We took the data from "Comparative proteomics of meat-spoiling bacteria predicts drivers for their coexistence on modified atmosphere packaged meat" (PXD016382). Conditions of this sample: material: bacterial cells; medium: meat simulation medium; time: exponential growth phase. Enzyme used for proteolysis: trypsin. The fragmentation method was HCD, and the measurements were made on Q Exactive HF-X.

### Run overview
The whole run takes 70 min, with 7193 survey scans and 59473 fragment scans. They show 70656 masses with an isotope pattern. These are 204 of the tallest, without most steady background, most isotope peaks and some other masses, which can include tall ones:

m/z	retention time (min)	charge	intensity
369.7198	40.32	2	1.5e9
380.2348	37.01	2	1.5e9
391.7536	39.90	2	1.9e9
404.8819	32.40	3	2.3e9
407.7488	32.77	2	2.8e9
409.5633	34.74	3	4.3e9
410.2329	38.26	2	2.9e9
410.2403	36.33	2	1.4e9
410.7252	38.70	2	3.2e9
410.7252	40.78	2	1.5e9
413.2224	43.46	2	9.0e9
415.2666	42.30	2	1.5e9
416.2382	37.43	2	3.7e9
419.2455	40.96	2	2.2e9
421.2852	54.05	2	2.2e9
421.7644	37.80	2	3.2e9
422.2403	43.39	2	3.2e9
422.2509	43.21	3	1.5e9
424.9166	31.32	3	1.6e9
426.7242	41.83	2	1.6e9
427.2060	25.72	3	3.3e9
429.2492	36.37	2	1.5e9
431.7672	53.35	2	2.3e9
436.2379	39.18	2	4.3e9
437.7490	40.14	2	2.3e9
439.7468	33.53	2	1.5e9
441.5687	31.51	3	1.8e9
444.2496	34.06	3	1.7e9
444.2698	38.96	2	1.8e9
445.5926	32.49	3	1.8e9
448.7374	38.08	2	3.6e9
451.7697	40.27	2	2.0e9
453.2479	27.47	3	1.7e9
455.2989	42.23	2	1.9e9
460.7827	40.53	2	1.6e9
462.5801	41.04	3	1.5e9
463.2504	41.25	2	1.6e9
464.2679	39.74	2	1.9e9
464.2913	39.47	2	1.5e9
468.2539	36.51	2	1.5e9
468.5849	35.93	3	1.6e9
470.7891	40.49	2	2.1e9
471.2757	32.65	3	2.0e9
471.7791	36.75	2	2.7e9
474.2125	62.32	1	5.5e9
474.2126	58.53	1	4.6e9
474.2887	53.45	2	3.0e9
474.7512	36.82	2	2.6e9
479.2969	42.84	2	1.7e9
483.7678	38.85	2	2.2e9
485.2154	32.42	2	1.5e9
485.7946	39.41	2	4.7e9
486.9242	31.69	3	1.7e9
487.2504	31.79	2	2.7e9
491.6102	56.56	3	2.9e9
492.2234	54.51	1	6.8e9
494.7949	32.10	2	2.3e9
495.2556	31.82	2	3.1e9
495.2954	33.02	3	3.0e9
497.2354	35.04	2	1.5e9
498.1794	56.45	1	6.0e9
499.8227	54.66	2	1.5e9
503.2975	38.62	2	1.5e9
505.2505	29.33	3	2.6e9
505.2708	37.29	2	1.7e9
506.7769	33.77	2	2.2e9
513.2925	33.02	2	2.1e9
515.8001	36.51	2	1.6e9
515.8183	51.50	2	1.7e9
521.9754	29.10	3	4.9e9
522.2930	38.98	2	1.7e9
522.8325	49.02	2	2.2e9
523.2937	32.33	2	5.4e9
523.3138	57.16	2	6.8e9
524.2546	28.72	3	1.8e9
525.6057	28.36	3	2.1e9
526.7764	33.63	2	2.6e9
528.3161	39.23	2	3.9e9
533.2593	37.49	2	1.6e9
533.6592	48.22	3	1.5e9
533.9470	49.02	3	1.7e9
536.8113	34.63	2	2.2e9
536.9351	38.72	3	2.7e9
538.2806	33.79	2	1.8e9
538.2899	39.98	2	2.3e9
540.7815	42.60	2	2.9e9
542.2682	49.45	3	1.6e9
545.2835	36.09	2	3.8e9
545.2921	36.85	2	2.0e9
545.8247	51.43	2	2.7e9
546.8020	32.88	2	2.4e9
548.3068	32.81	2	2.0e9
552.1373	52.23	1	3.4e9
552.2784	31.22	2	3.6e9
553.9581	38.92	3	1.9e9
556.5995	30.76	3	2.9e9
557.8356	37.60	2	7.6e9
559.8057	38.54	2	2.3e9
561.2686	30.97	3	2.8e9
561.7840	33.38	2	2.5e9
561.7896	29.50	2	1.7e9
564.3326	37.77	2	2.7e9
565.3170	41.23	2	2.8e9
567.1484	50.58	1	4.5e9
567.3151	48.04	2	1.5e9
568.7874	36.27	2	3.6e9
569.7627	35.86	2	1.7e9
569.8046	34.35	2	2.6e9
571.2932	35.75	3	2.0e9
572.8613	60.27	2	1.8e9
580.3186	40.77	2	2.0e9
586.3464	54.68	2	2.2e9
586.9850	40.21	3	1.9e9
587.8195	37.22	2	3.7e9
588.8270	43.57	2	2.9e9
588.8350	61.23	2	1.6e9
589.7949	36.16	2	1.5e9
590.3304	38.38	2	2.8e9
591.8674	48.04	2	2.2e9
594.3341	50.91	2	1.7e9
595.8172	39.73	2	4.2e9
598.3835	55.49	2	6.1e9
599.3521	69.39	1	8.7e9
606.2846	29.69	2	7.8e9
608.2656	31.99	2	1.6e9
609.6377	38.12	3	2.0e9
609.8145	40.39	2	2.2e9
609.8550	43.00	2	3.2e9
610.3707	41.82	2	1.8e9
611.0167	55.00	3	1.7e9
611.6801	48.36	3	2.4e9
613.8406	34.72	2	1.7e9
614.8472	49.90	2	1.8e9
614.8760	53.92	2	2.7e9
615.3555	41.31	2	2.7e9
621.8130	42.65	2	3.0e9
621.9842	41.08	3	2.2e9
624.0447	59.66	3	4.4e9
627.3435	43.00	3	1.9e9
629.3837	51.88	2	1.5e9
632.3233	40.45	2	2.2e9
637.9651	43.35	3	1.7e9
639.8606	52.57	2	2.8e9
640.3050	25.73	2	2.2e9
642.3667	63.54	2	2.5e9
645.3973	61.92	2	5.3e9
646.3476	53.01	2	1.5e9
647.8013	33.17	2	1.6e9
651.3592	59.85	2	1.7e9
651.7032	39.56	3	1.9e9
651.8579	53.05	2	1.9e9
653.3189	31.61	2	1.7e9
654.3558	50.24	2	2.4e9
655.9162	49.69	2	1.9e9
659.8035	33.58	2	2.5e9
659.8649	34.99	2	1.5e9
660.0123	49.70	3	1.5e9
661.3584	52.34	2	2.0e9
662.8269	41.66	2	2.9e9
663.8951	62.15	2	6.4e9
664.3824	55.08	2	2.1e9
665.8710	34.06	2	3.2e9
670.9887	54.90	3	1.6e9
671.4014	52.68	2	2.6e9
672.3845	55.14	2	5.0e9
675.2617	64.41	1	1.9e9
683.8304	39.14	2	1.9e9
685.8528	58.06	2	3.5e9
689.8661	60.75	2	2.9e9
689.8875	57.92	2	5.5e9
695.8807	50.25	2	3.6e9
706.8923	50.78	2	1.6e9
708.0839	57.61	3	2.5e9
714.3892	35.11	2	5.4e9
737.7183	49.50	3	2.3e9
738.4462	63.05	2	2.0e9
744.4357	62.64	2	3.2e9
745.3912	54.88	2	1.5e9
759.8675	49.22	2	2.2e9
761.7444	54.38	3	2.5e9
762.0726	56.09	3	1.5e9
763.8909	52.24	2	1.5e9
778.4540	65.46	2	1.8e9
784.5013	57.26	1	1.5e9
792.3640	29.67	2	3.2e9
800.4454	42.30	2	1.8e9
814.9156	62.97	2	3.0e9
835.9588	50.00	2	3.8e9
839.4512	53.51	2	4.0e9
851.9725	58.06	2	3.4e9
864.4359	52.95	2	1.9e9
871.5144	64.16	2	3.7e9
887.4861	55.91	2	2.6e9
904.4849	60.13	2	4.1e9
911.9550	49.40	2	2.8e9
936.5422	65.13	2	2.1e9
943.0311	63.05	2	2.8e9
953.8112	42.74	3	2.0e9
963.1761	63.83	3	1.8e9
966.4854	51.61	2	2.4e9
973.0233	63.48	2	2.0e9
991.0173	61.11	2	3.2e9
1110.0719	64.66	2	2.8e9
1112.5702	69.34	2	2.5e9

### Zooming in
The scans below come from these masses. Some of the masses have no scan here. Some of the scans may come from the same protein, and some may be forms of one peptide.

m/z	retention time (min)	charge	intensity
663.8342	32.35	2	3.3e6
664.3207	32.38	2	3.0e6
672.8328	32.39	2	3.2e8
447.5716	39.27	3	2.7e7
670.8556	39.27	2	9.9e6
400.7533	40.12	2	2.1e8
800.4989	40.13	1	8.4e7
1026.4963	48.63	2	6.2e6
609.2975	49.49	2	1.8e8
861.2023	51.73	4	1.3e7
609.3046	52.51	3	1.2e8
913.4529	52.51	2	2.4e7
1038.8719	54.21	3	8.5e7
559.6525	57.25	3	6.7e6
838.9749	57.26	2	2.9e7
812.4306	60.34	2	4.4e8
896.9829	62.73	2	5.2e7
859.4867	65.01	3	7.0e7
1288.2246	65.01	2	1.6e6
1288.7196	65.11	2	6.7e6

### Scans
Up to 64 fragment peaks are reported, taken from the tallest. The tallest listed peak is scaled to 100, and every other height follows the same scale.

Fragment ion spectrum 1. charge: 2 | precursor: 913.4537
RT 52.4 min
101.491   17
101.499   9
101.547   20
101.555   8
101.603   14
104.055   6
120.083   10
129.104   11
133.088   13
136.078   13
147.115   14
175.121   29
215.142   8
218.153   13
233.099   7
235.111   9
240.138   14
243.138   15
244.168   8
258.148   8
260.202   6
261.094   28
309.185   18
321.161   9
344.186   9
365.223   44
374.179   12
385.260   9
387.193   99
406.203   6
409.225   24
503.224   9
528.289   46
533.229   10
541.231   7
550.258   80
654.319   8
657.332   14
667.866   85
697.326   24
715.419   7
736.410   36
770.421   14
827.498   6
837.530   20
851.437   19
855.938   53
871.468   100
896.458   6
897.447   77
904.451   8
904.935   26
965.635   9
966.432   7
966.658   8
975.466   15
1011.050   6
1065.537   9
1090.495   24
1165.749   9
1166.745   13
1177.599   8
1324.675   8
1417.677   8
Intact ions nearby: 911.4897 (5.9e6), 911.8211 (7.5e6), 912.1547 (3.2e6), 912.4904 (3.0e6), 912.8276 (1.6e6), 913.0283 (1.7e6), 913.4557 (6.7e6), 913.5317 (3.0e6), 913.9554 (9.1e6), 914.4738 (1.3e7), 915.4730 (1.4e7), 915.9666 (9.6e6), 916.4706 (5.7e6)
Ion assignments: [(175.121, "y1 +R"), (409.225, "y3 +AY"), (736.410, "y6 +VVE"), (851.437, "y7 +D"), (1065.537, "y9 +VD"), (667.866, "y11(2+) +LR"), (855.938, "y14(2+) +FND"), (975.466, "b8"), (1090.495, "b9 +D"), (1417.677, "b12 +VVE"), (321.161, "y2-NH3"), (235.111, "a2"), (904.451, "precursor-H2O(2+)"), (904.935, "precursor-NH3(2+)"), (120.083, "F immonium"), (136.078, "Y immonium")]
Candidate: DFNDLRVDDVVEAYR 99%

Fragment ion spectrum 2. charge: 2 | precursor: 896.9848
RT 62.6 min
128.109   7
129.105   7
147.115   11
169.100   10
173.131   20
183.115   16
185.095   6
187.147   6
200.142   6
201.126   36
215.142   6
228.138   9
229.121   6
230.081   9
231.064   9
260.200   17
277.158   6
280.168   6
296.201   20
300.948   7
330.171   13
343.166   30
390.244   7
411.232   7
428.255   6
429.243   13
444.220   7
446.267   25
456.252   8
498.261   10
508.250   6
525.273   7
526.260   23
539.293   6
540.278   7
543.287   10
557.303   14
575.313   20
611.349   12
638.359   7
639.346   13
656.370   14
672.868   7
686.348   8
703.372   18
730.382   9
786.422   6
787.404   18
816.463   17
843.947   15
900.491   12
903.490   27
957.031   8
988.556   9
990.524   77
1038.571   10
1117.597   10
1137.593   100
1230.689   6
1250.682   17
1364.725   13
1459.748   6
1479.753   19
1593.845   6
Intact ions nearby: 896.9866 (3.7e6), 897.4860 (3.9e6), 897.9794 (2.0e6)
Ion assignments: [(147.115, "y1 +K"), (260.200, "y2 +L"), (446.267, "y4 +GE"), (575.313, "y5 +E"), (703.372, "y6 +Q"), (816.463, "y7 +L"), (903.490, "y8 +S"), (990.524, "y9 +S"), (1137.593, "y10 +F"), (1250.682, "y11 +L"), (1364.725, "y12 +N"), (1479.753, "y13 +D"), (201.126, "b2 +VT"), (429.243, "b4 +LD"), (543.287, "b5 +N"), (656.370, "b6 +L"), (129.105, "y1-H2O"), (428.255, "y4-H2O"), (557.303, "y5-H2O"), (686.348, "y6-NH3"), (183.115, "b2-H2O"), (296.201, "b3-H2O"), (411.232, "b4-H2O"), (525.273, "b5-H2O"), (526.260, "b5-NH3"), (638.359, "b6-H2O"), (639.346, "b6-NH3"), (786.422, "b7-NH3"), (173.131, "a2"), (187.147, "internal TL-CO"), (200.142, "internal NL-CO"), (215.142, "internal TL"), (228.138, "internal NL"), (229.121, "internal LD"), (230.081, "internal DN"), (330.171, "internal TLD"), (343.166, "internal LDN"), (456.252, "internal LDNL")]
Candidate: VTLDNLFSSLQEGELK 99%

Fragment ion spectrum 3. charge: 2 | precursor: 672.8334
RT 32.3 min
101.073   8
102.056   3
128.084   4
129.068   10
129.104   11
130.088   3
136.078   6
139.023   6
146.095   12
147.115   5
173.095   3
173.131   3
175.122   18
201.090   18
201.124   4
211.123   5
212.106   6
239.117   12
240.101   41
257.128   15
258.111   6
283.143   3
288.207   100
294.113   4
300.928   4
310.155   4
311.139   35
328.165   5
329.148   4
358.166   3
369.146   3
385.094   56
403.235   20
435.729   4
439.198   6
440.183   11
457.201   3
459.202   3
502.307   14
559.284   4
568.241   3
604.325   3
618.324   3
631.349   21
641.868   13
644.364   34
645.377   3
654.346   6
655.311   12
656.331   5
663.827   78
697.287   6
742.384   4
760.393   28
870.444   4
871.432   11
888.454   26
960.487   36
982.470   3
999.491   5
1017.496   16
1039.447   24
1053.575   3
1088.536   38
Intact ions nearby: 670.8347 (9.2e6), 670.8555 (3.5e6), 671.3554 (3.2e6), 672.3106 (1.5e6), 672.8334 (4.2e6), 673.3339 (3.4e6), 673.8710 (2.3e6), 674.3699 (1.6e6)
Ion assignments: [(175.122, "y1 +R"), (288.207, "y2 +I"), (403.235, "y3 +D"), (502.307, "y4 +V"), (631.349, "y5 +E"), (760.393, "y6 +E"), (888.454, "y7 +Q"), (1017.496, "y8 +E"), (1088.536, "y9 +A"), (257.128, "b2 +QQ"), (328.165, "b3 +A"), (742.384, "y6-H2O"), (870.444, "y7-H2O"), (871.432, "y7-NH3"), (435.729, "y7-H2O(2+)"), (999.491, "y8-H2O"), (239.117, "b2-H2O"), (240.101, "b2-NH3"), (310.155, "b3-H2O"), (311.139, "b3-NH3"), (439.198, "b4-H2O"), (440.183, "b4-NH3"), (568.241, "b5-NH3"), (697.287, "b6-NH3"), (1039.447, "b9-H2O"), (101.073, "a1"), (663.827, "precursor-H2O(2+)"), (173.095, "internal AE-CO"), (201.090, "internal AE"), (258.111, "internal EQ"), (329.148, "internal QAE"), (358.166, "internal EEV"), (102.056, "E immonium")]
Candidate: QQAEQEEVDIR 99%

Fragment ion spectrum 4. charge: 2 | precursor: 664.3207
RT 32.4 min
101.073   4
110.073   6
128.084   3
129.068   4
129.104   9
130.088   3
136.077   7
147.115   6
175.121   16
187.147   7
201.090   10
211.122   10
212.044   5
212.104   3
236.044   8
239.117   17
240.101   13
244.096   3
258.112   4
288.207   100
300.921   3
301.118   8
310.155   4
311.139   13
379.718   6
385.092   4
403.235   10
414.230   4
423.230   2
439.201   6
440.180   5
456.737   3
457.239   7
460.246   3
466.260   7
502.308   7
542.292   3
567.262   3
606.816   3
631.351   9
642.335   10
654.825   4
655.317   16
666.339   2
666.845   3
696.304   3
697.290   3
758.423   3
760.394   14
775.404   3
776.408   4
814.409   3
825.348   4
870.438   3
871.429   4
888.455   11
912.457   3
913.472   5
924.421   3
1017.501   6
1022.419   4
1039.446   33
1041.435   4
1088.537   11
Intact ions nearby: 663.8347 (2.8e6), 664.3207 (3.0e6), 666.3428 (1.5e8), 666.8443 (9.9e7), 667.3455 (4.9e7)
Relative to scan 3, the neutral mass is about 17.03 Da lighter. Recurring here: scan 3's y2, y3, y4, y5, y6, y7, y8 and y9. Shifted by that mass: that scan's b2 to 240.101, b3 to 311.139.
Ion assignments: [(175.121, "y1 +R"), (288.207, "y2 +I"), (403.235, "y3 +D"), (502.308, "y4 +V"), (631.351, "y5 +E"), (760.394, "y6 +E"), (888.455, "y7 +Q"), (1017.501, "y8 +E"), (1088.537, "y9 +A"), (240.101, "b2 +(pyro)-QQ"), (311.139, "b3 +A"), (440.180, "b4 +E"), (697.290, "b6 +QE"), (870.438, "y7-H2O"), (871.429, "y7-NH3"), (1022.419, "b9-H2O"), (212.104, "a2"), (655.317, "precursor-H2O(2+)"), (201.090, "internal AE"), (258.112, "internal EQ"), (457.239, "internal EVDI"), (101.073, "Q immonium")]
Candidate: (pyro)-QQAEQEEVDIR 99%

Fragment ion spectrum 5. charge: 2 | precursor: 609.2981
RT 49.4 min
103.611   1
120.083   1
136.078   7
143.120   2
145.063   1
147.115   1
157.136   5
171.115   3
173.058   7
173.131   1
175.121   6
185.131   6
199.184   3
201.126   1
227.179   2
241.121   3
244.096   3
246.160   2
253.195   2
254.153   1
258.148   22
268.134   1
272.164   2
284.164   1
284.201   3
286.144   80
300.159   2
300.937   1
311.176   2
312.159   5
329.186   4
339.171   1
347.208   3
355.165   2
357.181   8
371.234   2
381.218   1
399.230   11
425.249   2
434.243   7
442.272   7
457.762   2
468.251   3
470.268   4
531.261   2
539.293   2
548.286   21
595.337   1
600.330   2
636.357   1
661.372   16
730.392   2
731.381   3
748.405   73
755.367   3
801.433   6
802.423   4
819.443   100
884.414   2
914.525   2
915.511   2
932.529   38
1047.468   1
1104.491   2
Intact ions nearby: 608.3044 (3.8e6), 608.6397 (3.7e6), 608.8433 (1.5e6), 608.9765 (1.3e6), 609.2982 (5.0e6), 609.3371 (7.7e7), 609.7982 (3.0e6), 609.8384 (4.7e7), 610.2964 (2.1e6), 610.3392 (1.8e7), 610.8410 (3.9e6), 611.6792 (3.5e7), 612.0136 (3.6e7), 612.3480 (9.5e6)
Ion assignments: [(147.115, "y1 +K"), (595.337, "y5"), (755.367, "y6 +C(cam)"), (884.414, "y7 +E"), (1047.468, "y8 +Y"), (1104.491, "y9 +G"), (171.115, "b2 +LG"), (143.120, "a2"), (120.083, "F immonium"), (136.078, "Y immonium")]
Candidate: LGYEC(cam)GFMIK 90%

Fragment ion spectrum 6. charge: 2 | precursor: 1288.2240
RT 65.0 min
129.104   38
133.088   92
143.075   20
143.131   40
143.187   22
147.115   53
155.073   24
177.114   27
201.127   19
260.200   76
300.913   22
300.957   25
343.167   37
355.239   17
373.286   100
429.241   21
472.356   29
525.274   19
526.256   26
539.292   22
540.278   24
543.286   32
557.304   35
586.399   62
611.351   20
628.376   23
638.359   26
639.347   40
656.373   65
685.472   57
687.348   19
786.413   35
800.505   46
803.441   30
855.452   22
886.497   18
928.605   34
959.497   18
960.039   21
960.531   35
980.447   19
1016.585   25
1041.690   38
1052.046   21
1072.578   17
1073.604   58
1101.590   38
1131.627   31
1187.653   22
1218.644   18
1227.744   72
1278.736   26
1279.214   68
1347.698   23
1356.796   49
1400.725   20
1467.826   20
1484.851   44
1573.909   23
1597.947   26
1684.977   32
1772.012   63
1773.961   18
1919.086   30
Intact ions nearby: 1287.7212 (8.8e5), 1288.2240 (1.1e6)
Ion assignments: [(147.115, "y1 +K"), (260.200, "y2 +I"), (373.286, "y3 +I"), (472.356, "y4 +V"), (586.399, "y5 +N"), (685.472, "y6 +V"), (800.505, "y7 +D"), (928.605, "y8 +K"), (1041.690, "y9 +L"), (1227.744, "y11 +GE"), (1356.796, "y12 +E"), (1484.851, "y13 +Q"), (1597.947, "y14 +L"), (1684.977, "y15 +S"), (1772.012, "y16 +S"), (886.497, "y16(2+)"), (1919.086, "y17 +F"), (960.039, "y17(2+)"), (1016.585, "y18(2+) +L"), (1073.604, "y19(2+) +N"), (1187.653, "y21(2+) +LD"), (201.127, "b2 +VT"), (429.241, "b4 +LD"), (543.286, "b5 +N"), (656.373, "b6 +L"), (803.441, "b7 +F"), (1218.644, "b11"), (1347.698, "b12 +E"), (1052.046, "b19(2+)"), (1101.590, "b20(2+) +V"), (129.104, "y1-H2O"), (1467.826, "y13-NH3"), (525.274, "b5-H2O"), (526.256, "b5-NH3"), (638.359, "b6-H2O"), (639.347, "b6-NH3"), (786.413, "b7-NH3"), (959.497, "b9-H2O"), (1072.578, "b10-H2O"), (628.376, "a6"), (1278.736, "precursor-H2O(2+)"), (1279.214, "precursor-NH3(2+)"), (343.167, "internal LDN")]
Candidate: VTLDNLFSSLQEGELKDVNVIIK at M+1 99%

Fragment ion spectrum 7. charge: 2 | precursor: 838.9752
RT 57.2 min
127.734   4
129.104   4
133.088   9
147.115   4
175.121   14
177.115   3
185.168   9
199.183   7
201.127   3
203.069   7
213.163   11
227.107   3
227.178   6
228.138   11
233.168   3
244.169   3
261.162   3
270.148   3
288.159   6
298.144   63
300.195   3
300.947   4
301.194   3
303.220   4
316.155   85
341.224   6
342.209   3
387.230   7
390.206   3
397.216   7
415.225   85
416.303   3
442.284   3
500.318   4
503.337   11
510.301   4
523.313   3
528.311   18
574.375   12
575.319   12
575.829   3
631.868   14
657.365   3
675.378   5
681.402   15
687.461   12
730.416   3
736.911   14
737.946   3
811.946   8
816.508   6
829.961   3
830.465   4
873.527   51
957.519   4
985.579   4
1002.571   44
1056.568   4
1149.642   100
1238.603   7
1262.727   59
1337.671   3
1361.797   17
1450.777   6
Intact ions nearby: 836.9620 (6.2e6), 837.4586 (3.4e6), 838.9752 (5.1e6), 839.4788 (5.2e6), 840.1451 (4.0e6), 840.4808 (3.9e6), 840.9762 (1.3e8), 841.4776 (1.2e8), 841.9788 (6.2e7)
Ion assignments: [(175.121, "y1 +R"), (303.220, "y2 +K"), (416.303, "y3 +L"), (503.337, "y4 +S"), (574.375, "y5 +A"), (687.461, "y6 +L"), (816.508, "y7 +E"), (873.527, "y8 +G"), (1002.571, "y9 +E"), (1149.642, "y10 +F"), (575.319, "y10(2+)"), (1262.727, "y11 +I"), (631.868, "y11(2+)"), (1361.797, "y12 +V"), (681.402, "y12(2+)"), (737.946, "y13(2+) +I"), (203.069, "b2 +DS"), (316.155, "b3 +I"), (415.225, "b4 +V"), (528.311, "b5 +I"), (675.378, "b6 +F"), (298.144, "b3-H2O"), (397.216, "b4-H2O"), (510.301, "b5-H2O"), (657.365, "b6-H2O"), (288.159, "a3"), (387.230, "a4"), (500.318, "a5"), (830.465, "precursor-NH3(2+)"), (185.168, "internal IV-CO"), (201.127, "internal SI"), (213.163, "internal IV"), (233.168, "internal IF-CO"), (261.162, "internal IF"), (300.195, "internal SIV"), (390.206, "internal IFE")]
Candidate: DSIVIFEGELASLKR 99%

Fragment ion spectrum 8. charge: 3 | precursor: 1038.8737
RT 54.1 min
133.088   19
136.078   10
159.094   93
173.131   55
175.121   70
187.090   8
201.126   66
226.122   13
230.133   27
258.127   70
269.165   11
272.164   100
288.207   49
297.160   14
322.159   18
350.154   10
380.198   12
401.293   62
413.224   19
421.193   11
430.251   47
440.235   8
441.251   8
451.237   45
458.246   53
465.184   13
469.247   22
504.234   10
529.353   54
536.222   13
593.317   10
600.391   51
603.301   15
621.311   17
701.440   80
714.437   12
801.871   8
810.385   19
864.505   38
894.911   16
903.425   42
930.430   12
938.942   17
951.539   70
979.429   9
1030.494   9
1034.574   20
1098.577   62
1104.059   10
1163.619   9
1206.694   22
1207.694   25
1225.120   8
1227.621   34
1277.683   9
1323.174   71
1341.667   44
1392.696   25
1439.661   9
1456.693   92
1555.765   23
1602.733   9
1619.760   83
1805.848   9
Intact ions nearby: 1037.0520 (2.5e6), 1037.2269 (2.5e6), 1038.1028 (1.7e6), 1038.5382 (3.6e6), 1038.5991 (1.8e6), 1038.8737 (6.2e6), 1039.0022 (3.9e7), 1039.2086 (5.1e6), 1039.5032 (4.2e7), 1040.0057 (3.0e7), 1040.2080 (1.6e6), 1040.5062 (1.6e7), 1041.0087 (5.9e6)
Ion assignments: [(1104.059, "y20(2+)"), (1225.120, "y22(2+) +EI"), (1323.174, "y24(2+) +PV"), (469.247, "b6"), (187.090, "y3-H2O(2+)"), (1619.760, "y14-NH3"), (810.385, "y14-NH3(2+)"), (380.198, "b5-H2O"), (451.237, "b6-H2O")]
Candidate: TAGPAAPVEITGLNNAPQAGDRFVVFEDEK at M+1 50%

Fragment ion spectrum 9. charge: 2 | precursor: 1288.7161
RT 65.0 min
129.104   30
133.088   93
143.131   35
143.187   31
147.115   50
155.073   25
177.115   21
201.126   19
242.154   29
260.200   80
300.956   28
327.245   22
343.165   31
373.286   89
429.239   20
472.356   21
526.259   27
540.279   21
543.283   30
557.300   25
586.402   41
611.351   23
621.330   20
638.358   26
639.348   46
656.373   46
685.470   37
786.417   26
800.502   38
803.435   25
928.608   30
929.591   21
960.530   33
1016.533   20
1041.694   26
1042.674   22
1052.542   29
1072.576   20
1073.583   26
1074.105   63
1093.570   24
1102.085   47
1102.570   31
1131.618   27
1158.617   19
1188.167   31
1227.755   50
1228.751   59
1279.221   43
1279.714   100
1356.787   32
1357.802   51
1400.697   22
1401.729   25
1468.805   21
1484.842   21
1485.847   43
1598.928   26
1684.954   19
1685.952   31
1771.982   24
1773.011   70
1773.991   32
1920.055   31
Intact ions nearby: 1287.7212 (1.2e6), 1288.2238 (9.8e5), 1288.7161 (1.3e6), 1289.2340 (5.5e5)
Ion assignments: [(147.115, "y1 +K"), (260.200, "y2 +I"), (373.286, "y3 +I"), (472.356, "y4 +V"), (586.402, "y5 +N"), (685.470, "y6 +V"), (800.502, "y7 +D"), (928.608, "y8 +K"), (1041.694, "y9 +L"), (1227.755, "y11 +GE"), (1356.787, "y12 +E"), (1485.847, "y13 +Q(deam)"), (1598.928, "y14 +L"), (1685.952, "y15 +S"), (1773.011, "y16 +S"), (1920.055, "y17 +F"), (960.530, "y17(2+)"), (1074.105, "y19(2+) +NL"), (1131.618, "y20(2+) +D"), (1188.167, "y21(2+) +L"), (201.126, "b2 +VT"), (429.239, "b4 +LD"), (543.283, "b5 +N"), (656.373, "b6 +L"), (803.435, "b7 +F"), (1052.542, "b19(2+)"), (1102.085, "b20(2+) +V"), (1158.617, "b21(2+) +I"), (129.104, "y1-H2O"), (1468.805, "y13-NH3"), (526.259, "b5-NH3"), (638.358, "b6-H2O"), (639.348, "b6-NH3"), (786.417, "b7-NH3"), (1072.576, "b10-H2O"), (1073.583, "b10-NH3"), (1093.570, "b20-NH3(2+)"), (1279.221, "precursor-H2O(2+)"), (1279.714, "precursor-NH3(2+)"), (343.165, "internal LDN"), (1228.751, "y11 iso1"), (1357.802, "y12 iso1")]
Candidate: VTLDNLFSSLQ(deam)EGELKDVNVIIK at M+1 90%

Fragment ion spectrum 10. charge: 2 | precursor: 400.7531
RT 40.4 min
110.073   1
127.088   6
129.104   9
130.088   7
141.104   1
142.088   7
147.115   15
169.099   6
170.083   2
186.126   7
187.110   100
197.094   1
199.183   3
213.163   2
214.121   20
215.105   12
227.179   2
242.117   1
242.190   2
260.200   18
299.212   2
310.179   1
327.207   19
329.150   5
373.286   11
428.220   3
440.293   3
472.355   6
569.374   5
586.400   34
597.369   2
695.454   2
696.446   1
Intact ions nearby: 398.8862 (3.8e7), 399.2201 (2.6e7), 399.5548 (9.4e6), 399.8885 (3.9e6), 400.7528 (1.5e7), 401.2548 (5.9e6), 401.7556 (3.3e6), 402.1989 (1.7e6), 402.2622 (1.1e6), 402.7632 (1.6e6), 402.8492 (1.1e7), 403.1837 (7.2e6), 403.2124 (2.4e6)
Ion assignments: [(147.115, "y1 +K"), (260.200, "y2 +I"), (373.286, "y3 +I"), (472.355, "y4 +V"), (586.400, "y5 +N"), (215.105, "b2 +DV"), (329.150, "b3 +N"), (428.220, "b4 +V"), (129.104, "y1-H2O"), (130.088, "y1-NH3"), (242.190, "y2-H2O"), (569.374, "y5-NH3"), (197.094, "b2-H2O"), (187.110, "a2"), (186.126, "internal VN-CO"), (199.183, "internal II-CO"), (213.163, "internal VI"), (214.121, "internal VN"), (227.179, "internal II"), (327.207, "internal NVI"), (440.293, "internal NVII")]
Candidate: DVNVIIK 99%

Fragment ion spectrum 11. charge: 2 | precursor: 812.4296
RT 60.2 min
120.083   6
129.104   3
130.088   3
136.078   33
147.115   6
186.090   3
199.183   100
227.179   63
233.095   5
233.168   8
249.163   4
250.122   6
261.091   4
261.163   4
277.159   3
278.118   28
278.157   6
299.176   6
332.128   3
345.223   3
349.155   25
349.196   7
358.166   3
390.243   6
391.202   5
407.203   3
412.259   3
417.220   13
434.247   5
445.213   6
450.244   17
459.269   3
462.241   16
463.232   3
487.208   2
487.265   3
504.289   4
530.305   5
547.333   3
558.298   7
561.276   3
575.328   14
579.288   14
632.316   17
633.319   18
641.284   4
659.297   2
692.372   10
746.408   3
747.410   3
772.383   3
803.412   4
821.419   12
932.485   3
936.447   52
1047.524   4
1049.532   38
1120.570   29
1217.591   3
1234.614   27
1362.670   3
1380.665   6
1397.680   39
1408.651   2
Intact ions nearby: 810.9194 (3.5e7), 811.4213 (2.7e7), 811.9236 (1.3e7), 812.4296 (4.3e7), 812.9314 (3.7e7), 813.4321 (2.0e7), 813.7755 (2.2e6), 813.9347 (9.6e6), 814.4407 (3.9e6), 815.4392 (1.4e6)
Ion assignments: [(147.115, "y1 +K"), (278.157, "y2 +M"), (349.196, "y3 +A"), (450.244, "y4 +T"), (579.288, "y5 +E"), (692.372, "y6 +I"), (821.419, "y7 +E"), (936.447, "y8 +D"), (1049.532, "y9 +I"), (1120.570, "y10 +A"), (1234.614, "y11 +N"), (1397.680, "y12 +Y"), (227.179, "b2 +II"), (390.243, "b3 +Y"), (504.289, "b4 +N"), (575.328, "b5 +A"), (932.485, "b8 +IDE"), (129.104, "y1-H2O"), (130.088, "y1-NH3"), (561.276, "y5-H2O"), (1217.591, "y11-NH3"), (1380.665, "y12-NH3"), (487.265, "b4-NH3"), (558.298, "b5-NH3"), (199.183, "a2"), (547.333, "a5"), (186.090, "internal NA"), (249.163, "internal IY-CO"), (250.122, "internal YN-CO"), (277.159, "internal IY"), (278.118, "internal YN"), (299.176, "internal NAI"), (349.155, "internal YNA"), (358.166, "internal IDE"), (391.202, "internal IYN"), (462.241, "internal IYNA"), (487.208, "internal DEIE"), (136.078, "Y immonium")]
Candidate: IIYNAIDEIETAMK 99%

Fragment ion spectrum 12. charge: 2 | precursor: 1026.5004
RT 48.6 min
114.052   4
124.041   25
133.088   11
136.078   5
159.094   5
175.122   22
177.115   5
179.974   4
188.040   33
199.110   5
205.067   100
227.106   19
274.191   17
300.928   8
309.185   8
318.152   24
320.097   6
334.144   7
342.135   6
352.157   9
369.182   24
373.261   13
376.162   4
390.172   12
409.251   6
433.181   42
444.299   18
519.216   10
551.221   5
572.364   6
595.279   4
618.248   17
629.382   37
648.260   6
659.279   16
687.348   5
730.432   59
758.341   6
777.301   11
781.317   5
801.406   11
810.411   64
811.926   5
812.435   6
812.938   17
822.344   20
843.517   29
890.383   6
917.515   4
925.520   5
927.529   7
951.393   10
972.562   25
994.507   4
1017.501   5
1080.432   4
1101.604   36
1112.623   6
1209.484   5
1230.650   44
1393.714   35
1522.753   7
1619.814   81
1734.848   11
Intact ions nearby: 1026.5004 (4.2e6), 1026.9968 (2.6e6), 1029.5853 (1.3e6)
Ion assignments: [(175.122, "y1 +R"), (274.191, "y2 +V"), (373.261, "y3 +V"), (444.299, "y4 +A"), (572.364, "y5 +Q"), (629.382, "y6 +G"), (730.432, "y7 +T"), (843.517, "y8 +I"), (972.562, "y9 +E"), (1101.604, "y10 +E"), (1230.650, "y11 +E"), (1393.714, "y12 +Y"), (1522.753, "y13 +E"), (1619.814, "y14 +P"), (810.411, "y14(2+)"), (1734.848, "y15 +D"), (205.067, "b2 +GM(ox)"), (318.152, "b3 +L"), (433.181, "b4 +D"), (659.279, "b6 +PE"), (822.344, "b7 +Y"), (951.393, "b8 +E"), (1080.432, "b9 +E"), (1209.484, "b10 +E"), (801.406, "y14-H2O(2+)"), (369.182, "b4-CH4SO"), (595.279, "b6-CH4SO"), (1017.501, "precursor-H2O(2+)"), (199.110, "internal PE-CO"), (227.106, "internal PE"), (342.135, "internal DPE"), (376.162, "internal M(ox)LD"), (390.172, "internal PEY"), (519.216, "internal PEYE"), (648.260, "internal PEYEE"), (777.301, "internal PEYEEE"), (136.078, "Y immonium")]
Candidate: GM(ox)LDPEYEEEITGQAVVR 99%

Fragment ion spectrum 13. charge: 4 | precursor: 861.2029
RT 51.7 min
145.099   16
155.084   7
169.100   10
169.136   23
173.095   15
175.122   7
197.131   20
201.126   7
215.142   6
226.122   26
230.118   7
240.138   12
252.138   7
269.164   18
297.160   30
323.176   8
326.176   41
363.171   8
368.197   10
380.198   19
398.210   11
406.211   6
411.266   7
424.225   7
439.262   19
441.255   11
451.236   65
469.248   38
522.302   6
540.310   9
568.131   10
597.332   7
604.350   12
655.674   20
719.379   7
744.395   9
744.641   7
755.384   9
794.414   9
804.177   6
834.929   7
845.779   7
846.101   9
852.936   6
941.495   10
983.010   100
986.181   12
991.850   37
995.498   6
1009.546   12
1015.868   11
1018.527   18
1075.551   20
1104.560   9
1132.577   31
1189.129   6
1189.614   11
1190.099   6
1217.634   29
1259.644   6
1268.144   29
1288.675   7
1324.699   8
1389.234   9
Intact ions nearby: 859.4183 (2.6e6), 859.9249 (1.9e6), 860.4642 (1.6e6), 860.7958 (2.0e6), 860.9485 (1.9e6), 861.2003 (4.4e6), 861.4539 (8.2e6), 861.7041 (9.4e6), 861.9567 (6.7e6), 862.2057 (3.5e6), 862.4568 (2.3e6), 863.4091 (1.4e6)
Ion assignments: [(175.122, "y1 +R"), (604.350, "y5"), (719.379, "y6 +D"), (995.498, "y8 +FE"), (834.929, "y14(2+)"), (983.010, "y17(2+) +PQA"), (655.674, "y17(3+)"), (1018.527, "y18(2+) +A"), (1075.551, "y19(2+) +N"), (1132.577, "y20(2+) +N"), (755.384, "y20(3+)"), (1217.634, "y22(2+) +GL"), (1268.144, "y23(2+) +T"), (1324.699, "y24(2+) +I"), (991.850, "y27(3+) +PVE"), (173.095, "b2 +TA"), (230.118, "b3 +G"), (398.210, "b5 +PA"), (469.248, "b6 +A"), (794.414, "b9 +PVE"), (1259.644, "y23-NH3(2+)"), (155.084, "b2-H2O"), (380.198, "b5-H2O"), (451.236, "b6-H2O"), (1288.675, "b26-H2O(2+)"), (145.099, "a2"), (441.255, "a6"), (169.100, "internal PA"), (169.136, "internal PV-CO"), (197.131, "internal PV"), (215.142, "internal IT"), (226.122, "internal PQ"), (240.138, "internal PAA"), (297.160, "internal APQ"), (326.176, "internal PVE"), (368.197, "internal APQA"), (439.262, "internal PVEI"), (540.310, "internal PVEIT"), (597.332, "internal PVEITG")]
Candidate: TAGPAAPVEITGLNNAPQAGDRFVVFEDEKTAR 90%

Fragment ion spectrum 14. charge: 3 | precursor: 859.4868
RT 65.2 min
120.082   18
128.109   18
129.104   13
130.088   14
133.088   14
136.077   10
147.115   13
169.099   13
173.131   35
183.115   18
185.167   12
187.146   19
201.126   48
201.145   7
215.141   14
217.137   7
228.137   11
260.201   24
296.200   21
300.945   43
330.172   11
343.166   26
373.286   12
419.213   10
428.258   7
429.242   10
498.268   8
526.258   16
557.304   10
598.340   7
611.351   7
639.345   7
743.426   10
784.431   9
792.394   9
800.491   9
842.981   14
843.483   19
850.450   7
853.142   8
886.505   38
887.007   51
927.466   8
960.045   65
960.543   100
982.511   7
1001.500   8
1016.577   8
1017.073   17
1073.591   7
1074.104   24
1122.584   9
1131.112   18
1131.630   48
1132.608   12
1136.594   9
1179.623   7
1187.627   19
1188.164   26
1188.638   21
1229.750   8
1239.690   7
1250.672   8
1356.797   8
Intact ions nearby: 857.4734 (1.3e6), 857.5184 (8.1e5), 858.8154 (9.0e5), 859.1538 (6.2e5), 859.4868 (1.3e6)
Ion assignments: [(147.115, "y1 +K"), (260.201, "y2 +I"), (373.286, "y3 +I"), (187.146, "y3(2+)"), (800.491, "y7"), (1356.797, "y12"), (842.981, "y15(2+) +SLQ"), (886.505, "y16(2+) +S"), (960.045, "y17(2+) +F"), (1016.577, "y18(2+) +L"), (1073.591, "y19(2+) +N"), (1131.112, "y20(2+) +D"), (201.126, "b2 +VT"), (429.242, "b4 +LD"), (129.104, "y1-H2O"), (130.088, "y1-NH3"), (1122.584, "y20-NH3(2+)"), (183.115, "b2-H2O"), (296.200, "b3-H2O"), (526.258, "b5-NH3"), (639.345, "b6-NH3"), (173.131, "a2"), (853.142, "precursor-NH3(3+)"), (215.141, "internal TL"), (228.137, "internal NL"), (330.172, "internal TLD"), (343.166, "internal LDN"), (428.258, "internal GELK"), (120.082, "F immonium"), (843.483, "y15(2+) iso1"), (887.007, "y16(2+) iso1"), (960.543, "y17(2+) iso1"), (1017.073, "y18(2+) iso1")]
Candidate: VTLDNLFSSLQEGELKDVNVIIK at M+2 90% / VTLDNLFSSLQ(deam)EGELKDVNVIIK at M+1 5%

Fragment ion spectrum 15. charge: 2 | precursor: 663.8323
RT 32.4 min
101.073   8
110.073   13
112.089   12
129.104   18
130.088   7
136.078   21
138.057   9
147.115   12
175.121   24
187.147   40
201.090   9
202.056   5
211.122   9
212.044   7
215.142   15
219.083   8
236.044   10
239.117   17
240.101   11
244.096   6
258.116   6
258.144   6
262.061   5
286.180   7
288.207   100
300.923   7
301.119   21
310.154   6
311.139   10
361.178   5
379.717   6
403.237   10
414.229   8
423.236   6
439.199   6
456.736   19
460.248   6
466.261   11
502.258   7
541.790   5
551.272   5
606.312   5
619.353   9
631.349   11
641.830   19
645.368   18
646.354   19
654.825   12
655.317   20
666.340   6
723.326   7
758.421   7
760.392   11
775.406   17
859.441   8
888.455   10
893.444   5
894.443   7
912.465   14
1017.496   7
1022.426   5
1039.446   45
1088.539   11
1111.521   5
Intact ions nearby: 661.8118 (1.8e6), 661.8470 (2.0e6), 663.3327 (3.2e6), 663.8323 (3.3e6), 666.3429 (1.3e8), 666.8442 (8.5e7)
Ion assignments: none made
Candidate: none found

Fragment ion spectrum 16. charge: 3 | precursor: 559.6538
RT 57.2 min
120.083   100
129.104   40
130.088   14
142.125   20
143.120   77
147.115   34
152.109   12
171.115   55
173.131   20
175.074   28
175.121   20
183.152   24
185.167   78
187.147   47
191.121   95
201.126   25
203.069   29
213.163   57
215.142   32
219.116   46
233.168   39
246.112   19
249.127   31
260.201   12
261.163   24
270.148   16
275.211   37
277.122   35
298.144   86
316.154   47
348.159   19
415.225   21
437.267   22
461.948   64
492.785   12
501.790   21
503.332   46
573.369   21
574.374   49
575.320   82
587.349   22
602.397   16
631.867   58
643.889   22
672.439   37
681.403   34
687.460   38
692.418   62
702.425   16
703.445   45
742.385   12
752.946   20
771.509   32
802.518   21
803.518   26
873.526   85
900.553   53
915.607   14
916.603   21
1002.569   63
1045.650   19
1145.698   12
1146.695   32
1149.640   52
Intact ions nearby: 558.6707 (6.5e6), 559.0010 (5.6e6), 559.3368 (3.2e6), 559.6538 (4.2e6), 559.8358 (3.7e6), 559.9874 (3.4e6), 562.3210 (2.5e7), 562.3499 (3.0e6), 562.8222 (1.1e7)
The same neutral mass as scan 7, in a different charge state and at about the same time. The peaks in common include that scan's y5, y6, y8, y9, y10, y10(2+), y11(2+) and y12(2+).
Ion assignments: [(175.121, "y1 +R"), (503.332, "y4 +SLK"), (574.374, "y5 +A"), (687.460, "y6 +L"), (873.526, "y8 +GE"), (437.267, "y8(2+)"), (1002.569, "y9 +E"), (501.790, "y9(2+)"), (1149.640, "y10 +F"), (575.320, "y10(2+)"), (631.867, "y11(2+) +I"), (681.403, "y12(2+) +V"), (203.069, "b2 +DS"), (316.154, "b3 +I"), (415.225, "b4 +V"), (492.785, "y9-H2O(2+)"), (298.144, "b3-H2O"), (175.074, "a2"), (120.083, "F immonium")]
Candidate: DSIVIFEGELASLKR 99%

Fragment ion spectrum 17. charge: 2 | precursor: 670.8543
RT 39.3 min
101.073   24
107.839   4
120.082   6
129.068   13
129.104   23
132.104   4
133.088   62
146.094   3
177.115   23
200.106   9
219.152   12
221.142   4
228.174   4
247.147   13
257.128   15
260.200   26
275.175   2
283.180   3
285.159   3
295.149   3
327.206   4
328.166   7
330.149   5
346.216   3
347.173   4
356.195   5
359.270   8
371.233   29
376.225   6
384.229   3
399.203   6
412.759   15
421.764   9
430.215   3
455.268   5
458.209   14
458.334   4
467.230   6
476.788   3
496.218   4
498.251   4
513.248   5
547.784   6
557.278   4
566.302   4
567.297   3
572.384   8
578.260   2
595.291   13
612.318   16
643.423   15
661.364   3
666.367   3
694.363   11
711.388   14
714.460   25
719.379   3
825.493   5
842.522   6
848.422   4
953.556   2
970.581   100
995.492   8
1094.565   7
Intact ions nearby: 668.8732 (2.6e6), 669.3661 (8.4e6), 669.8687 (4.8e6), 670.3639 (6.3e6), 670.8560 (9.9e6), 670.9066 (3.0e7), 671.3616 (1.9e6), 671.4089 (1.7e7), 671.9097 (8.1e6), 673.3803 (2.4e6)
Ion assignments: [(719.379, "y6"), (848.422, "y7 +E"), (995.492, "y8 +F"), (498.251, "y8(2+)"), (1094.565, "y9 +V"), (547.784, "y9(2+)"), (247.147, "b2 +FV"), (346.216, "b3 +V"), (219.152, "a2"), (120.082, "F immonium")]
Candidate: FVVFEDEKTAR 90%

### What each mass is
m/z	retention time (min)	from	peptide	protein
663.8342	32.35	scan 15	no label	-
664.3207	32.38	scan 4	(pyro)-QQAEQEEVDIR	infB
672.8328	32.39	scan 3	QQAEQEEVDIR	infB
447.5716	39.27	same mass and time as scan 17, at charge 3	FVVFEDEKTAR	infB
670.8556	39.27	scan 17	FVVFEDEKTAR	infB
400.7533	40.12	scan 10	DVNVIIK	infB
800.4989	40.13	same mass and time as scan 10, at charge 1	DVNVIIK	infB
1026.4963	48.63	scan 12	GM(ox)LDPEYEEEITGQAVVR	infB
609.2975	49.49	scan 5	LGYEC(cam)GFMIK	infB
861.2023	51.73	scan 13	TAGPAAPVEITGLNNAPQAGDRFVVFEDEKTAR	infB
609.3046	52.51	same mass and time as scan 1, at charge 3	DFNDLRVDDVVEAYR	infB
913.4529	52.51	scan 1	DFNDLRVDDVVEAYR	infB
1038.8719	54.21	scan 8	TAGPAAPVEITGLNNAPQAGDRFVVFEDEK at M+1 (uncertain)	infB, if the peptide is right
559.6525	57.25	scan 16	DSIVIFEGELASLKR	infB
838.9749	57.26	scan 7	DSIVIFEGELASLKR	infB
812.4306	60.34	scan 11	IIYNAIDEIETAMK	infB
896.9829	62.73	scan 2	VTLDNLFSSLQEGELK	infB
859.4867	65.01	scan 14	VTLDNLFSSLQEGELKDVNVIIK at M+2	infB
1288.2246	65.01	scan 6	VTLDNLFSSLQEGELKDVNVIIK at M+1	infB
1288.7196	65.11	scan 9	VTLDNLFSSLQ(deam)EGELKDVNVIIK at M+1	infB

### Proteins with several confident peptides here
- Scans 1, 2, 3, 4, 5, 6, 7, 9, 10, 11, 12, 13, 14, 16 and 17: 11 peptides of Translation initiation factor IF-2 (infB, A0A5F0MBC6). These scans cover residues 535-567, 588-610, 672-682, 686-717, 749-763 and 773-797 of its 804 residues. Scan 8 may belong here too.